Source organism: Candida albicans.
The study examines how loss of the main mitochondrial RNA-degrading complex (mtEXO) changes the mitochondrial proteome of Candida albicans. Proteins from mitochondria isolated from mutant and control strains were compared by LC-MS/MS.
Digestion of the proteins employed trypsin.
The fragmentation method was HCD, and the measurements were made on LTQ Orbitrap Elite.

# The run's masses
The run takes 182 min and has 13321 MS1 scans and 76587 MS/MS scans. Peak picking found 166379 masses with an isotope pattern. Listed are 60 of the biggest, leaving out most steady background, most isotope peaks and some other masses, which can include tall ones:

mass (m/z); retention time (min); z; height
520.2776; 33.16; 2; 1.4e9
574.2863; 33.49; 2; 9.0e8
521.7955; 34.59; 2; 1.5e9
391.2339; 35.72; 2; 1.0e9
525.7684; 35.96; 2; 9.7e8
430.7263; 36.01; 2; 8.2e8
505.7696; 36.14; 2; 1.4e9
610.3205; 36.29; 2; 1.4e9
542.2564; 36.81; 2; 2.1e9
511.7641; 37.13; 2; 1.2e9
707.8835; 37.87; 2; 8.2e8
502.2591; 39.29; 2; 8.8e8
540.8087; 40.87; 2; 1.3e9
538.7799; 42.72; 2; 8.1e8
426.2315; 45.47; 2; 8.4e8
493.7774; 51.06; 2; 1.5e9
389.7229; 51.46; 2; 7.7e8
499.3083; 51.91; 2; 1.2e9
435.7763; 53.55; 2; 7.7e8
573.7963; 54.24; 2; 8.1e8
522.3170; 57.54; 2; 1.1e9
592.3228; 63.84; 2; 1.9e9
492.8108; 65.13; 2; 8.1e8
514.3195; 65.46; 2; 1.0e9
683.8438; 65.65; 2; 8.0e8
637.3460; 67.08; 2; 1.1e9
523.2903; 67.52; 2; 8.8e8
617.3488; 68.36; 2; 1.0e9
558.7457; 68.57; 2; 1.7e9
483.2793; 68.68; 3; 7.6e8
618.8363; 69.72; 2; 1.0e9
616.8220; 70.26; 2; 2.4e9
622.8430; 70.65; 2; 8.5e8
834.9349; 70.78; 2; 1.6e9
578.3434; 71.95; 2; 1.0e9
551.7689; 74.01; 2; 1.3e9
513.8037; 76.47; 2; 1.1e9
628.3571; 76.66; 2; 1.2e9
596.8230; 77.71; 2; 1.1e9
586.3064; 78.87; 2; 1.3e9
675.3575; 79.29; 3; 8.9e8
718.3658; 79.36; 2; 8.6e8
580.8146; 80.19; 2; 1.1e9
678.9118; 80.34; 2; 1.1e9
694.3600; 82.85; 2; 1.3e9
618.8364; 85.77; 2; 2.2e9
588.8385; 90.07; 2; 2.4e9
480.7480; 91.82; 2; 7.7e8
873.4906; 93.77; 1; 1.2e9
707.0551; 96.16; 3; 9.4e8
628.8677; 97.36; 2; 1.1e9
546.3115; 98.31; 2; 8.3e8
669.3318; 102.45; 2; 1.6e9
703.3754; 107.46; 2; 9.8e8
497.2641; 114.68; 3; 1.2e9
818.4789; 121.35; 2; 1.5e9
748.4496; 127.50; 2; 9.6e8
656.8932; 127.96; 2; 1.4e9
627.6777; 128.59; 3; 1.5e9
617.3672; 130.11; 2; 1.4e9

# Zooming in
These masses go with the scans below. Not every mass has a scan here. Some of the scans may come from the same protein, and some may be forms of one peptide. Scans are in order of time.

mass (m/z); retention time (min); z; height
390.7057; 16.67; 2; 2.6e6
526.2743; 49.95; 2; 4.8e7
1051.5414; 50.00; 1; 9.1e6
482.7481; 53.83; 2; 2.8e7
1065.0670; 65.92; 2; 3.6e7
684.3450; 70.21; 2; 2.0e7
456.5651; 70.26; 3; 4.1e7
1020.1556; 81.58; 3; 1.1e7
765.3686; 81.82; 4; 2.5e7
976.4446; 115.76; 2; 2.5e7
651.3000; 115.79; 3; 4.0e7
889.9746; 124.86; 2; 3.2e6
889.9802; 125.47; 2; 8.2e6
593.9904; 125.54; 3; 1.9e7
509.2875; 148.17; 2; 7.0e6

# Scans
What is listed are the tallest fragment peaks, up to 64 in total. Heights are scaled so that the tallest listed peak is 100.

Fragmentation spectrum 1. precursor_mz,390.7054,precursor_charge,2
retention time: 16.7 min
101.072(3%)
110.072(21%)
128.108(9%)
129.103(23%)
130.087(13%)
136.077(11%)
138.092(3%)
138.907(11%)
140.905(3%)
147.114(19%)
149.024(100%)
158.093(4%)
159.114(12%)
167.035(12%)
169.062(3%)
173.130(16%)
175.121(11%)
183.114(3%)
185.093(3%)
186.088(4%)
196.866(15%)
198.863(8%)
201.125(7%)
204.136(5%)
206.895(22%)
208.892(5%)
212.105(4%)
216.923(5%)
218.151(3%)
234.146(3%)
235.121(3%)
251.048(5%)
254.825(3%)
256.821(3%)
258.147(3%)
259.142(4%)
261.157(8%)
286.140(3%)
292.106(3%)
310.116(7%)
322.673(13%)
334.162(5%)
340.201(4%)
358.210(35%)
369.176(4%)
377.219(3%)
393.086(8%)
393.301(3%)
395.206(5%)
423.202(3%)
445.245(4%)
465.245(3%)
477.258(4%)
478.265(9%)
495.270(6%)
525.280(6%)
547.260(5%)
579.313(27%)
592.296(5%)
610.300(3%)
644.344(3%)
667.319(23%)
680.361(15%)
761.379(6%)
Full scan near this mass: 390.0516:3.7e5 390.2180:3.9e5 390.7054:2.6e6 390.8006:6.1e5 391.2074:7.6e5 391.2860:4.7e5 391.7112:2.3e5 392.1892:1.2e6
Possible identities:
1. LGDHPGGK (firm)
Source protein: Fumarate reductase (OSM2, Q5AKX2)
Ions assigned: 110.072 [immonium H], 129.103 [y1-H2O], 130.087 [y1-NH3], 147.114 [y1], 204.136 [y2], 212.105 [b4²⁺], 258.147 [a3], 261.157 [y3], 286.140 [b3], 310.116 [int(GDH)], 334.162 [y7²⁺], 340.201 [y4-H2O], 358.210 [y4], 395.206 [a4], 423.202 [b4], 495.270 [y5], 610.300 [y6], 667.319 [y7]

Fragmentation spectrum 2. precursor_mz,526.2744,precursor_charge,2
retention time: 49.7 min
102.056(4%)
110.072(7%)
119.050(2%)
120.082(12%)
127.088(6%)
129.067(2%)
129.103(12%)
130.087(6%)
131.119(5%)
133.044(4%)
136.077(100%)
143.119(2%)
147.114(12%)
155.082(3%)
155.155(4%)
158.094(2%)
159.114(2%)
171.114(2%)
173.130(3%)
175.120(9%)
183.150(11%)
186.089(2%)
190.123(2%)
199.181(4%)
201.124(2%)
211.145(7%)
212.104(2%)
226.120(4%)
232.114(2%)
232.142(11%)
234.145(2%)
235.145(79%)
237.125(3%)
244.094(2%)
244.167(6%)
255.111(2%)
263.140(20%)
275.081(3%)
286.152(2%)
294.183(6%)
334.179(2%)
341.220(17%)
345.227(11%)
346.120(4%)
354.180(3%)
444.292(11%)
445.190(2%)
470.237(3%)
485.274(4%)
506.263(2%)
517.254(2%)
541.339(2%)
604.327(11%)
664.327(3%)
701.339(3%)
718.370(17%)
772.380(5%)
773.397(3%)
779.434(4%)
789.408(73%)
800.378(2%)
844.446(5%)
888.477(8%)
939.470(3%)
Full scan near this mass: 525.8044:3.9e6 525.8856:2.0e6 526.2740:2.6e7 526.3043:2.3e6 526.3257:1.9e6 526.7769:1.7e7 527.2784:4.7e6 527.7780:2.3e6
Possible identities:
1. YVANC[Carbamidomethyl]VLGR (firm)
Source protein: Fumarate reductase (OSM2, Q5AKX2)
Ions assigned: 133.044 [immonium C(cam)], 136.077 [immonium Y], 143.119 [int(VA-CO)], 158.094 [y1-NH3], 171.114 [int(VA)], 175.120 [y1], 186.089 [int(AN)], 232.142 [y2], 235.145 [a2], 263.140 [b2], 275.081 [int(NC[Carbamidomethyl])], 334.179 [b3], 345.227 [y3], 346.120 [int(ANC[Carbamidomethyl])], 444.292 [y4], 445.190 [int(VANC[Carbamidomethyl])], 604.327 [y5], 701.339 [y6-NH3], 718.370 [y6], 772.380 [y7-NH3], 789.408 [y7], 888.477 [y8]

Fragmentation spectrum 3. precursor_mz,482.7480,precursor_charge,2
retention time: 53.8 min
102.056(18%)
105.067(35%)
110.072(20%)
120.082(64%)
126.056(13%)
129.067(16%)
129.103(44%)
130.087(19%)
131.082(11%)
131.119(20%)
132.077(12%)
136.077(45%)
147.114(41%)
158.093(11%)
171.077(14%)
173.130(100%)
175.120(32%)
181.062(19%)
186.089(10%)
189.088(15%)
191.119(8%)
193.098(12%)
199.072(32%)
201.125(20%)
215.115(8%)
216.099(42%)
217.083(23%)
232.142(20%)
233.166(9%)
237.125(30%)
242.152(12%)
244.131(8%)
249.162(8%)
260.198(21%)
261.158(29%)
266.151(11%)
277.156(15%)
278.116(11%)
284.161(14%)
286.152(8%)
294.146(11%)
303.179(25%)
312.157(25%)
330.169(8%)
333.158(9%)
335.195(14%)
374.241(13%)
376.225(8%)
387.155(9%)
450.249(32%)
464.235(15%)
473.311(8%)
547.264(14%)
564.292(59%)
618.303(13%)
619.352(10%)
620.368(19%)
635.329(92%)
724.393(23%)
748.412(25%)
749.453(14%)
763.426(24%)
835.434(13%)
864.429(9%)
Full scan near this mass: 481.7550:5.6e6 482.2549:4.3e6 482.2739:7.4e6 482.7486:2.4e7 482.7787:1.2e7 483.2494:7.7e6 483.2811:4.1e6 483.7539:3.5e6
Possible identities:
1. ESIANFAGR (firm)
Source protein: Fumarate reductase (OSM2, Q5AKX2)
Ions assigned: 102.056 [a1], 120.082 [immonium F], 158.093 [y1-NH3], 175.120 [y1], 189.088 [a2], 199.072 [b2-H2O], 215.115 [y2-NH3], 217.083 [b2], 232.142 [y2], 286.152 [y3-NH3], 303.179 [y3], 312.157 [b3-H2O], 330.169 [b3], 333.158 [int(ANF)], 450.249 [y4], 547.264 [y5-NH3], 564.292 [y5], 618.303 [y6-NH3], 635.329 [y6], 748.412 [y7]

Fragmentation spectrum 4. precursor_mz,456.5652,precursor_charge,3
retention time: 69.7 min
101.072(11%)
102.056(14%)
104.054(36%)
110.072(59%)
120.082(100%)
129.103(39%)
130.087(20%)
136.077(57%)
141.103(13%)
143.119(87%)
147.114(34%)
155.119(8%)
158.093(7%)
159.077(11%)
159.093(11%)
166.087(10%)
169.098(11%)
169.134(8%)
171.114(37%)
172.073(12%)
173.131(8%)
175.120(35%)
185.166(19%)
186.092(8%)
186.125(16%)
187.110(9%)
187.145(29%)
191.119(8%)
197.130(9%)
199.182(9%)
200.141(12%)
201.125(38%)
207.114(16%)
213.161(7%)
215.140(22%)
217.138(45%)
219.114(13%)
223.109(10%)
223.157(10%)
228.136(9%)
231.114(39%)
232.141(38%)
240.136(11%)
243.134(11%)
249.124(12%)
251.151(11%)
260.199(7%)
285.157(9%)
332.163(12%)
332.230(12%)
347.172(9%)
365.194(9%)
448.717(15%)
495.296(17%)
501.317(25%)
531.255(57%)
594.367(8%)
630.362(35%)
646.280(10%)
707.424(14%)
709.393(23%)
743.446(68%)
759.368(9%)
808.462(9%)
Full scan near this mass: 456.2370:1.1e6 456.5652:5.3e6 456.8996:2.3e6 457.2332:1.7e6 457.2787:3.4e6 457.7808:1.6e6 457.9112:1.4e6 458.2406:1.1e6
Possible identities:
1. MINLHIDPSN[Deamidated]GR (firm)
Source protein: Fumarate reductase (OSM2, Q5AKX2)
Ions assigned: 104.054 [immonium M], 110.072 [immonium H], 158.093 [y1-NH3], 175.120 [y1], 217.138 [a2], 232.141 [y2], 347.172 [y3], 365.194 [int(NLH)], 448.717 [y8²⁺], 531.255 [y5], 646.280 [y6], 759.368 [y7]

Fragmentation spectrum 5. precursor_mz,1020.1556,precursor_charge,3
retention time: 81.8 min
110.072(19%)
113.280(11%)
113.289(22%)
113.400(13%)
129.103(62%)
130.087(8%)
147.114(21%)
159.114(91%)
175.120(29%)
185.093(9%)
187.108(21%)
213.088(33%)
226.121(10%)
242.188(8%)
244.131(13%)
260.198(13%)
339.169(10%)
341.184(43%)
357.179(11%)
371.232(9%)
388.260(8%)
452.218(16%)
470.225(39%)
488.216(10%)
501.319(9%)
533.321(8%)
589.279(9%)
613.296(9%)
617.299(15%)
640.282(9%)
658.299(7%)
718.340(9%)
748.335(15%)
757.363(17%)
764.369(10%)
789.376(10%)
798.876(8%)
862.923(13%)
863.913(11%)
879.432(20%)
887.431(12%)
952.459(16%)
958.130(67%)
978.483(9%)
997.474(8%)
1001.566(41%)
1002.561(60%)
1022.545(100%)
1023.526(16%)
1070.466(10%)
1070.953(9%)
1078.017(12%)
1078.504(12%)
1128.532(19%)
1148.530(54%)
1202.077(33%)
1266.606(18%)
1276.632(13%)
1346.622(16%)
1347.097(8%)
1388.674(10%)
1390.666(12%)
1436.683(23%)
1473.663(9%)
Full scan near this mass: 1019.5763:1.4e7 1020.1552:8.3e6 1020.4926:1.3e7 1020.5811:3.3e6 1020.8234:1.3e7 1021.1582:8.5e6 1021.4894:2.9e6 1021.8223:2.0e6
Possible identities:
1. SVPDKEFTAEEVAQHNKPGDC[Carbamidomethyl]WC[Carbamidomethyl]IIK (firm)
Source protein: Fumarate reductase (OSM2, Q5AKX2)
Ions assigned: 110.072 [immonium H], 129.103 [y1-H2O], 130.087 [y1-NH3], 147.114 [y1], 159.114 [a2], 187.108 [b2], 242.188 [y2-H2O], 260.198 [y2], 341.184 [int(PDK)], 470.225 [int(PDKE)], 533.321 [y4], 617.299 [b11²⁺], 658.299 [b12-NH3²⁺], 757.363 [b14-H2O²⁺], 764.369 [y12²⁺], 863.913 [y14²⁺], 879.432 [y6], 887.431 [b8-NH3], 958.130 [y24³⁺], 1078.017 [y18²⁺], 1128.532 [y19²⁺], 1148.530 [y9], 1202.077 [y20²⁺], 1266.606 [y21²⁺], 1276.632 [y10], 1390.666 [y11], 1436.683 [y24²⁺]

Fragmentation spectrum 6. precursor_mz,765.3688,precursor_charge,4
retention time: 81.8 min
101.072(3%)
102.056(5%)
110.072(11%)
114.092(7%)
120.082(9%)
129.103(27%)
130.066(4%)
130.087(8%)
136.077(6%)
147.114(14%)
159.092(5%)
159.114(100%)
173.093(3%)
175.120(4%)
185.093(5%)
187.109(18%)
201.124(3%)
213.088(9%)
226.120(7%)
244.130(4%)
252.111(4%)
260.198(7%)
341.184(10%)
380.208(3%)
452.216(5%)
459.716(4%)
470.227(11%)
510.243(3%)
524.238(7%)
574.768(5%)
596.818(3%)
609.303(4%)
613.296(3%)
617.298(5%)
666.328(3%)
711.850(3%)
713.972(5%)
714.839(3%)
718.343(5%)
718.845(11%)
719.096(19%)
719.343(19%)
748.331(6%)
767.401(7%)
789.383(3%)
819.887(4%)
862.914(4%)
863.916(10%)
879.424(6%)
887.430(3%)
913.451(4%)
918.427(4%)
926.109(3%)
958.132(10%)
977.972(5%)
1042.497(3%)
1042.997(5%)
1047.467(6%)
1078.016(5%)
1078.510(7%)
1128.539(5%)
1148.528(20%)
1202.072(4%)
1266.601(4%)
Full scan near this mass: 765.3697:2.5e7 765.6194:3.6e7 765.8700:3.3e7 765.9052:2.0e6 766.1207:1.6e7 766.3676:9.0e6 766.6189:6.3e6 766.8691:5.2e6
Same neutral mass as scan 5, in a different charge state and at about the same time. Shared peaks include scan 5's y6, y9, y14²⁺, y18²⁺, y19²⁺, y20²⁺, y21²⁺ and y24³⁺.
Possible identities:
1. SVPDKEFTAEEVAQHNKPGDC[Carbamidomethyl]WC[Carbamidomethyl]IIK (firm)
Source protein: Fumarate reductase (OSM2, Q5AKX2)
Ions assigned: 101.072 [immonium Q], 102.056 [immonium E], 110.072 [immonium H], 120.082 [immonium F], 129.103 [y1-H2O], 130.087 [y1-NH3], 147.114 [y1], 159.092 [immonium W], 159.114 [a2], 173.093 [int(TA)], 185.093 [int(PD-CO)], 187.109 [b2], 213.088 [int(PD)], 244.130 [int(DK)], 252.111 [int(HN)], 260.198 [y2], 341.184 [int(PDK)], 380.208 [int(HNK)], 470.227 [int(PDKE)], 574.768 [y9²⁺], 609.303 [y15³⁺], 617.298 [int(PDKEF)], 718.343 [int(PDKEFT)], 718.845 [y24⁴⁺], 719.096 [y24⁴⁺ M+1], 719.343 [y24⁴⁺ M+2], 819.887 [y13-NH3²⁺], 863.916 [y14²⁺], 879.424 [y6], 887.430 [y22³⁺], 913.451 [y15²⁺], 958.132 [y24³⁺], 977.972 [y16²⁺], 1042.497 [y17²⁺], 1042.997 [y17²⁺ M+1], 1078.016 [y18²⁺], 1078.510 [y18²⁺ M+1], 1128.539 [y19²⁺], 1148.528 [y9], 1202.072 [y20²⁺], 1266.601 [y21²⁺]

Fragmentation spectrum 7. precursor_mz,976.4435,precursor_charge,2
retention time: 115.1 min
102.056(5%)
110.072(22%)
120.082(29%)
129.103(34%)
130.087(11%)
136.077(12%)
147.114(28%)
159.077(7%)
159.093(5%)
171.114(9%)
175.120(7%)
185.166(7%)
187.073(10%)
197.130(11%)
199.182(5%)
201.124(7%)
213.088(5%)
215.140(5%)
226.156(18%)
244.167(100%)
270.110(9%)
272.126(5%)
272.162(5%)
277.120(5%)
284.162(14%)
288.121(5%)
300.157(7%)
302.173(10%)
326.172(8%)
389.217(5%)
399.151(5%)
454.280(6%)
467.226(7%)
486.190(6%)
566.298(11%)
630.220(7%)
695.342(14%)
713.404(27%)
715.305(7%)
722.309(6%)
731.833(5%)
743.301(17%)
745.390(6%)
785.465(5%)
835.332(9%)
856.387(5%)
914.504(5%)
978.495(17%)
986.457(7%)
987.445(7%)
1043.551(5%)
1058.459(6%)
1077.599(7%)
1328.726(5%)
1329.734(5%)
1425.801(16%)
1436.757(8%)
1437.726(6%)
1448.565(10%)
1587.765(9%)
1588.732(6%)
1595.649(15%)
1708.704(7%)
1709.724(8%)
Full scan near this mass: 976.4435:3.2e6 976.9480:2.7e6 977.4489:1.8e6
Possible identities:
1. DATESFAMLHDDDFIPK (firm)
Source protein: Fumarate reductase (OSM2, Q5AKX2)
Ions assigned: 102.056 [immonium E], 110.072 [immonium H], 120.082 [immonium F], 129.103 [y1-H2O], 130.087 [y1-NH3], 147.114 [y1], 159.077 [a2], 187.073 [b2], 226.156 [y2-H2O], 244.167 [y2], 270.110 [b3-H2O], 288.121 [b3], 399.151 [b4-H2O], 486.190 [b5-H2O], 722.309 [b7], 835.332 [b8-H2O], 986.457 [y8], 1448.565 [b13], 1595.649 [b14], 1708.704 [b15]

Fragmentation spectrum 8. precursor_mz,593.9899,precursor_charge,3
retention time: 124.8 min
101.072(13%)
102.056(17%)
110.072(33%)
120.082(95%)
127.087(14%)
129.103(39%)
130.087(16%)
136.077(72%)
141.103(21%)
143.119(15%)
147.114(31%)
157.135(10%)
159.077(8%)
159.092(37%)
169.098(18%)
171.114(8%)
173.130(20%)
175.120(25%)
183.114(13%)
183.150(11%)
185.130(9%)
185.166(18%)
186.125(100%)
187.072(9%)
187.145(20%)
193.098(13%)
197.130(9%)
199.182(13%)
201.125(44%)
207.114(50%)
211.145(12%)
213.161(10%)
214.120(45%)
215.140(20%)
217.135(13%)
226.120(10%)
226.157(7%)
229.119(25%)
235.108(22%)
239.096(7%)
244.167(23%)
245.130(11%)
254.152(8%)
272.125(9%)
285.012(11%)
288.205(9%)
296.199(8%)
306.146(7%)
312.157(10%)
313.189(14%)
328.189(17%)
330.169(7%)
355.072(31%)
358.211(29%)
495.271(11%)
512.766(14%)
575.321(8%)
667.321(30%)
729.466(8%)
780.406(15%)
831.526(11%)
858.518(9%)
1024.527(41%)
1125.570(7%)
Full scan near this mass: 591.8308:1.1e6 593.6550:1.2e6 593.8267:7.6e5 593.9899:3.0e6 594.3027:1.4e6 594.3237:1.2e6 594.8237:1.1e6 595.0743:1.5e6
Possible identities:
1. NVVLDLTPFLGDHPGGK via the M+1 peak (firm)
Source protein: Fumarate reductase (OSM2, Q5AKX2)
Ions assigned: 110.072 [immonium H], 120.082 [immonium F], 129.103 [y1-H2O], 130.087 [y1-NH3], 147.114 [y1], 186.125 [a2], 214.120 [b2], 312.157 [int(DLT-H2O)], 313.189 [b3], 328.189 [int(VLD)], 330.169 [int(DLT)], 358.211 [y4], 495.271 [y5], 512.766 [y10²⁺], 667.321 [y7], 780.406 [y8], 1024.527 [y10], 1125.570 [y11]

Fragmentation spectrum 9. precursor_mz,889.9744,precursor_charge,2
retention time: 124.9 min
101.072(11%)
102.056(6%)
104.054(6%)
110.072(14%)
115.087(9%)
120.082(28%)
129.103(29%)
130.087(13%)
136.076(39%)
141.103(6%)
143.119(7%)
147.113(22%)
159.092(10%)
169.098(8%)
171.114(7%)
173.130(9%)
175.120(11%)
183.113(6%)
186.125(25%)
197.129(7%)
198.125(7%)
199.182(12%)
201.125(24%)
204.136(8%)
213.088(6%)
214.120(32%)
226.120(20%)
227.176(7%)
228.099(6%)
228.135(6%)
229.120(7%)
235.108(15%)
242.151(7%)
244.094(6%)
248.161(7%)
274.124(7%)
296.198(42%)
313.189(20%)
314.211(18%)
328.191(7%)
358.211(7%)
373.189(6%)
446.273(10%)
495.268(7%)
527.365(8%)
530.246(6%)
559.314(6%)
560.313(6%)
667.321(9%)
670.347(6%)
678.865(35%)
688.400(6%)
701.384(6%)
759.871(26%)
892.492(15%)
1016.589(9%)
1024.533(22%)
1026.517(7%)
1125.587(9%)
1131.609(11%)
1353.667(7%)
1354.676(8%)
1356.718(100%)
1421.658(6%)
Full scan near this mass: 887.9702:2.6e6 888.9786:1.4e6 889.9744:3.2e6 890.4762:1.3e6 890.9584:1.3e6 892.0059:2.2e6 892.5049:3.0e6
Against scan 1, the neutral mass is about 998.54 Da heavier. Shared peaks include that scan's y1, y2, y4, y5 and y7.
Possible identities:
1. NVVLDLTPFLGDHPGGK (good)
Source protein: Fumarate reductase (OSM2, Q5AKX2)
Ions assigned: 110.072 [immonium H], 120.082 [immonium F], 129.103 [y1-H2O], 130.087 [y1-NH3], 147.113 [y1], 186.125 [a2], 204.136 [y2], 214.120 [b2], 313.189 [b3], 328.191 [int(VLD)], 358.211 [y4], 495.268 [y5], 667.321 [y7], 1024.533 [y10], 1125.587 [y11], 1353.667 [y13], 1354.676 [y13 M+1]

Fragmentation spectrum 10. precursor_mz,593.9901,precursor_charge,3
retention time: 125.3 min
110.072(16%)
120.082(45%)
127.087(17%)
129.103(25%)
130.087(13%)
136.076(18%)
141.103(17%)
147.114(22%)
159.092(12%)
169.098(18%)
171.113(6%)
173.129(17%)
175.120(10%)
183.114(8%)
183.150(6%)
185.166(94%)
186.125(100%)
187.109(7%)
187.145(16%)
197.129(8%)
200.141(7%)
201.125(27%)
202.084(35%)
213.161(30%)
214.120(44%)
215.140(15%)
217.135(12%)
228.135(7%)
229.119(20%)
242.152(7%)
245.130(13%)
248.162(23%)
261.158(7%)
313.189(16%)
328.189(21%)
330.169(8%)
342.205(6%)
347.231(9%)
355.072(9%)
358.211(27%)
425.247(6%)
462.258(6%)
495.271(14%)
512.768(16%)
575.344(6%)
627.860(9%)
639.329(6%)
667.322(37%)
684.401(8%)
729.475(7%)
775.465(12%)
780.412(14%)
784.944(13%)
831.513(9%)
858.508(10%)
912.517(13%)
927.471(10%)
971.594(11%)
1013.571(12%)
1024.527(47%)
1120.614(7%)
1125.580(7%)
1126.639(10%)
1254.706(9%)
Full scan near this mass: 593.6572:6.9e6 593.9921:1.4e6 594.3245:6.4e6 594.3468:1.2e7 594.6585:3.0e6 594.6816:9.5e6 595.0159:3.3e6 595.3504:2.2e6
Possible identities:
1. NVVLDLTPFLGDHPGGK via the M+1 peak (firm)
Source protein: Fumarate reductase (OSM2, Q5AKX2)
Ions assigned: 110.072 [immonium H], 120.082 [immonium F], 129.103 [y1-H2O], 130.087 [y1-NH3], 147.114 [y1], 186.125 [a2], 187.109 [y2-NH3], 214.120 [b2], 261.158 [y3], 313.189 [b3], 328.189 [int(VLD)], 330.169 [int(DLT)], 342.205 [int(LDL)], 358.211 [y4], 495.271 [y5], 512.768 [y10²⁺], 667.322 [y7], 780.412 [y8], 927.471 [y9], 1024.527 [y10], 1125.580 [y11]

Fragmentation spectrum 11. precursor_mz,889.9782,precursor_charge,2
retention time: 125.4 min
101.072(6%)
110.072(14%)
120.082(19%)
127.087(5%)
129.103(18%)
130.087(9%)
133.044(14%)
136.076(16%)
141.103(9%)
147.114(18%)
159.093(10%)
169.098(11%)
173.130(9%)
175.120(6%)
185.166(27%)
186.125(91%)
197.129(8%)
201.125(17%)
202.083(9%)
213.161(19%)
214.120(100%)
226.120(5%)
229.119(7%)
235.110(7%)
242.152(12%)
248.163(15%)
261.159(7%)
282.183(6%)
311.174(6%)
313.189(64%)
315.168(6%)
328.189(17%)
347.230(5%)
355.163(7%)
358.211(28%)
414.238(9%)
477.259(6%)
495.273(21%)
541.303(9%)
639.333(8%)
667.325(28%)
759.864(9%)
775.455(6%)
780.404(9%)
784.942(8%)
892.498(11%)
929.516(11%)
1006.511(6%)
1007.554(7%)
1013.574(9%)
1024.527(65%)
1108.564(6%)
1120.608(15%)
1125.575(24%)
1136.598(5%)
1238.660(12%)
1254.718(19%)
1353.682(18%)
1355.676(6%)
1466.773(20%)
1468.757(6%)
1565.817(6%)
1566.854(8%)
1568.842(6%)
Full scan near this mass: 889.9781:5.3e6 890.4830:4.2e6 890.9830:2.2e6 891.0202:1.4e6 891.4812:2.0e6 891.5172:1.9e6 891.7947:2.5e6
The same precursor as scan 9. The peaks in common include scan 9's b3, y1, y4, y5, y7, y10, y11 and y13.
Possible identities:
1. NVVLDLTPFLGDHPGGK (firm)
Source protein: Fumarate reductase (OSM2, Q5AKX2)
Ions assigned: 110.072 [immonium H], 120.082 [immonium F], 129.103 [y1-H2O], 130.087 [y1-NH3], 147.114 [y1], 185.166 [int(VL-CO)], 186.125 [a2], 201.125 [int(LD-CO)], 213.161 [int(VL)], 214.120 [b2], 229.119 [int(LD)], 261.159 [y3], 313.189 [b3], 328.189 [int(VLD)], 358.211 [y4], 495.273 [y5], 541.303 [b5], 667.325 [y7], 780.404 [y8], 1006.511 [y10-H2O], 1024.527 [y10], 1125.575 [y11], 1238.660 [y12], 1353.682 [y13], 1466.773 [y14]

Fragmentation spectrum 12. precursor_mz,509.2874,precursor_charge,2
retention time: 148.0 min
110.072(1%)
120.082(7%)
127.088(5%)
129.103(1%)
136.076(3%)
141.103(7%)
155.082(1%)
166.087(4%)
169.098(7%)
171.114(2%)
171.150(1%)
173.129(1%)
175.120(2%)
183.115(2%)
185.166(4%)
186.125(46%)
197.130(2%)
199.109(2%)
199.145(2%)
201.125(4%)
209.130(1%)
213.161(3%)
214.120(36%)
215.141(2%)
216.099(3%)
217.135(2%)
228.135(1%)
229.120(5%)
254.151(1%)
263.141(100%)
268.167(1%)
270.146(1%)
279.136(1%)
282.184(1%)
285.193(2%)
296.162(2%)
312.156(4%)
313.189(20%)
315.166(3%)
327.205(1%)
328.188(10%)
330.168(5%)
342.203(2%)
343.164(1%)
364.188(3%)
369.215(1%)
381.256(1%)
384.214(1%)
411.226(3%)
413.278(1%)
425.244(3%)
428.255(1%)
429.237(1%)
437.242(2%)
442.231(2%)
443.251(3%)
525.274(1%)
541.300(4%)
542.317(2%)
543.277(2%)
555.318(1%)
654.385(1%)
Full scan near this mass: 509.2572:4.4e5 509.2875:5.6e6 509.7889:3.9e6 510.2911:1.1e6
Against scan 11, the neutral mass is about 761.38 Da lighter. Shared peaks include that scan's b2, b3 and b5. Moved by the same mass: scan 11's y10 to 263.141 (y2 here), y11 to 364.188 (y3 here).
Possible identities:
1. NVVLDLTPF (firm)
Source protein: Fumarate reductase (OSM2, Q5AKX2)
Ions assigned: 120.082 [immonium F], 166.087 [y1], 171.114 [int(TP-CO)], 171.150 [int(VV-CO)], 185.166 [int(VL-CO)], 186.125 [a2], 197.130 [int(LT-H2O)], 199.109 [int(TP)], 199.145 [int(VV)], 201.125 [int(LD-CO)], 213.161 [int(VL)], 214.120 [b2], 215.141 [int(LT)], 229.120 [int(LD)], 263.141 [y2], 285.193 [a3], 296.162 [b3-NH3], 312.156 [int(DLT-H2O)], 313.189 [b3], 328.188 [int(VLD)], 330.168 [int(DLT)], 342.203 [int(LDL)], 364.188 [y3], 443.251 [int(LDLT)], 541.300 [b5], 654.385 [b6]

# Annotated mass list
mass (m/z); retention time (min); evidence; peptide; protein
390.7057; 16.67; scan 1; LGDHPGGK; OSM2
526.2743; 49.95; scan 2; YVANC[Carbamidomethyl]VLGR; OSM2
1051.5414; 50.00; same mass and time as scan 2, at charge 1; YVANC[Carbamidomethyl]VLGR; OSM2
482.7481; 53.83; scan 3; ESIANFAGR; OSM2
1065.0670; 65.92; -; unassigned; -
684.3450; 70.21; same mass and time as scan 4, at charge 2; MINLHIDPSN[Deamidated]GR; OSM2
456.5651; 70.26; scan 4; MINLHIDPSN[Deamidated]GR; OSM2
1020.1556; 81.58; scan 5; SVPDKEFTAEEVAQHNKPGDC[Carbamidomethyl]WC[Carbamidomethyl]IIK; OSM2
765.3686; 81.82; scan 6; SVPDKEFTAEEVAQHNKPGDC[Carbamidomethyl]WC[Carbamidomethyl]IIK; OSM2
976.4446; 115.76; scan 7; DATESFAMLHDDDFIPK; OSM2
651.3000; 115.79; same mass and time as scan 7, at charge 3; DATESFAMLHDDDFIPK; OSM2
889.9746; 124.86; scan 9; NVVLDLTPFLGDHPGGK; OSM2
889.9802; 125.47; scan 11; NVVLDLTPFLGDHPGGK; OSM2
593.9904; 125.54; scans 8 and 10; NVVLDLTPFLGDHPGGK via the M+1 peak; OSM2
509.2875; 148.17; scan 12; NVVLDLTPF; OSM2

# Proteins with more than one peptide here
- Scans 1, 2, 3, 4, 5, 6, 7, 8, 9, 10, 11 and 12: 8 peptides of Fumarate reductase (OSM2, Q5AKX2). These scans cover residues 502-513 and 561-638 of its 648 residues.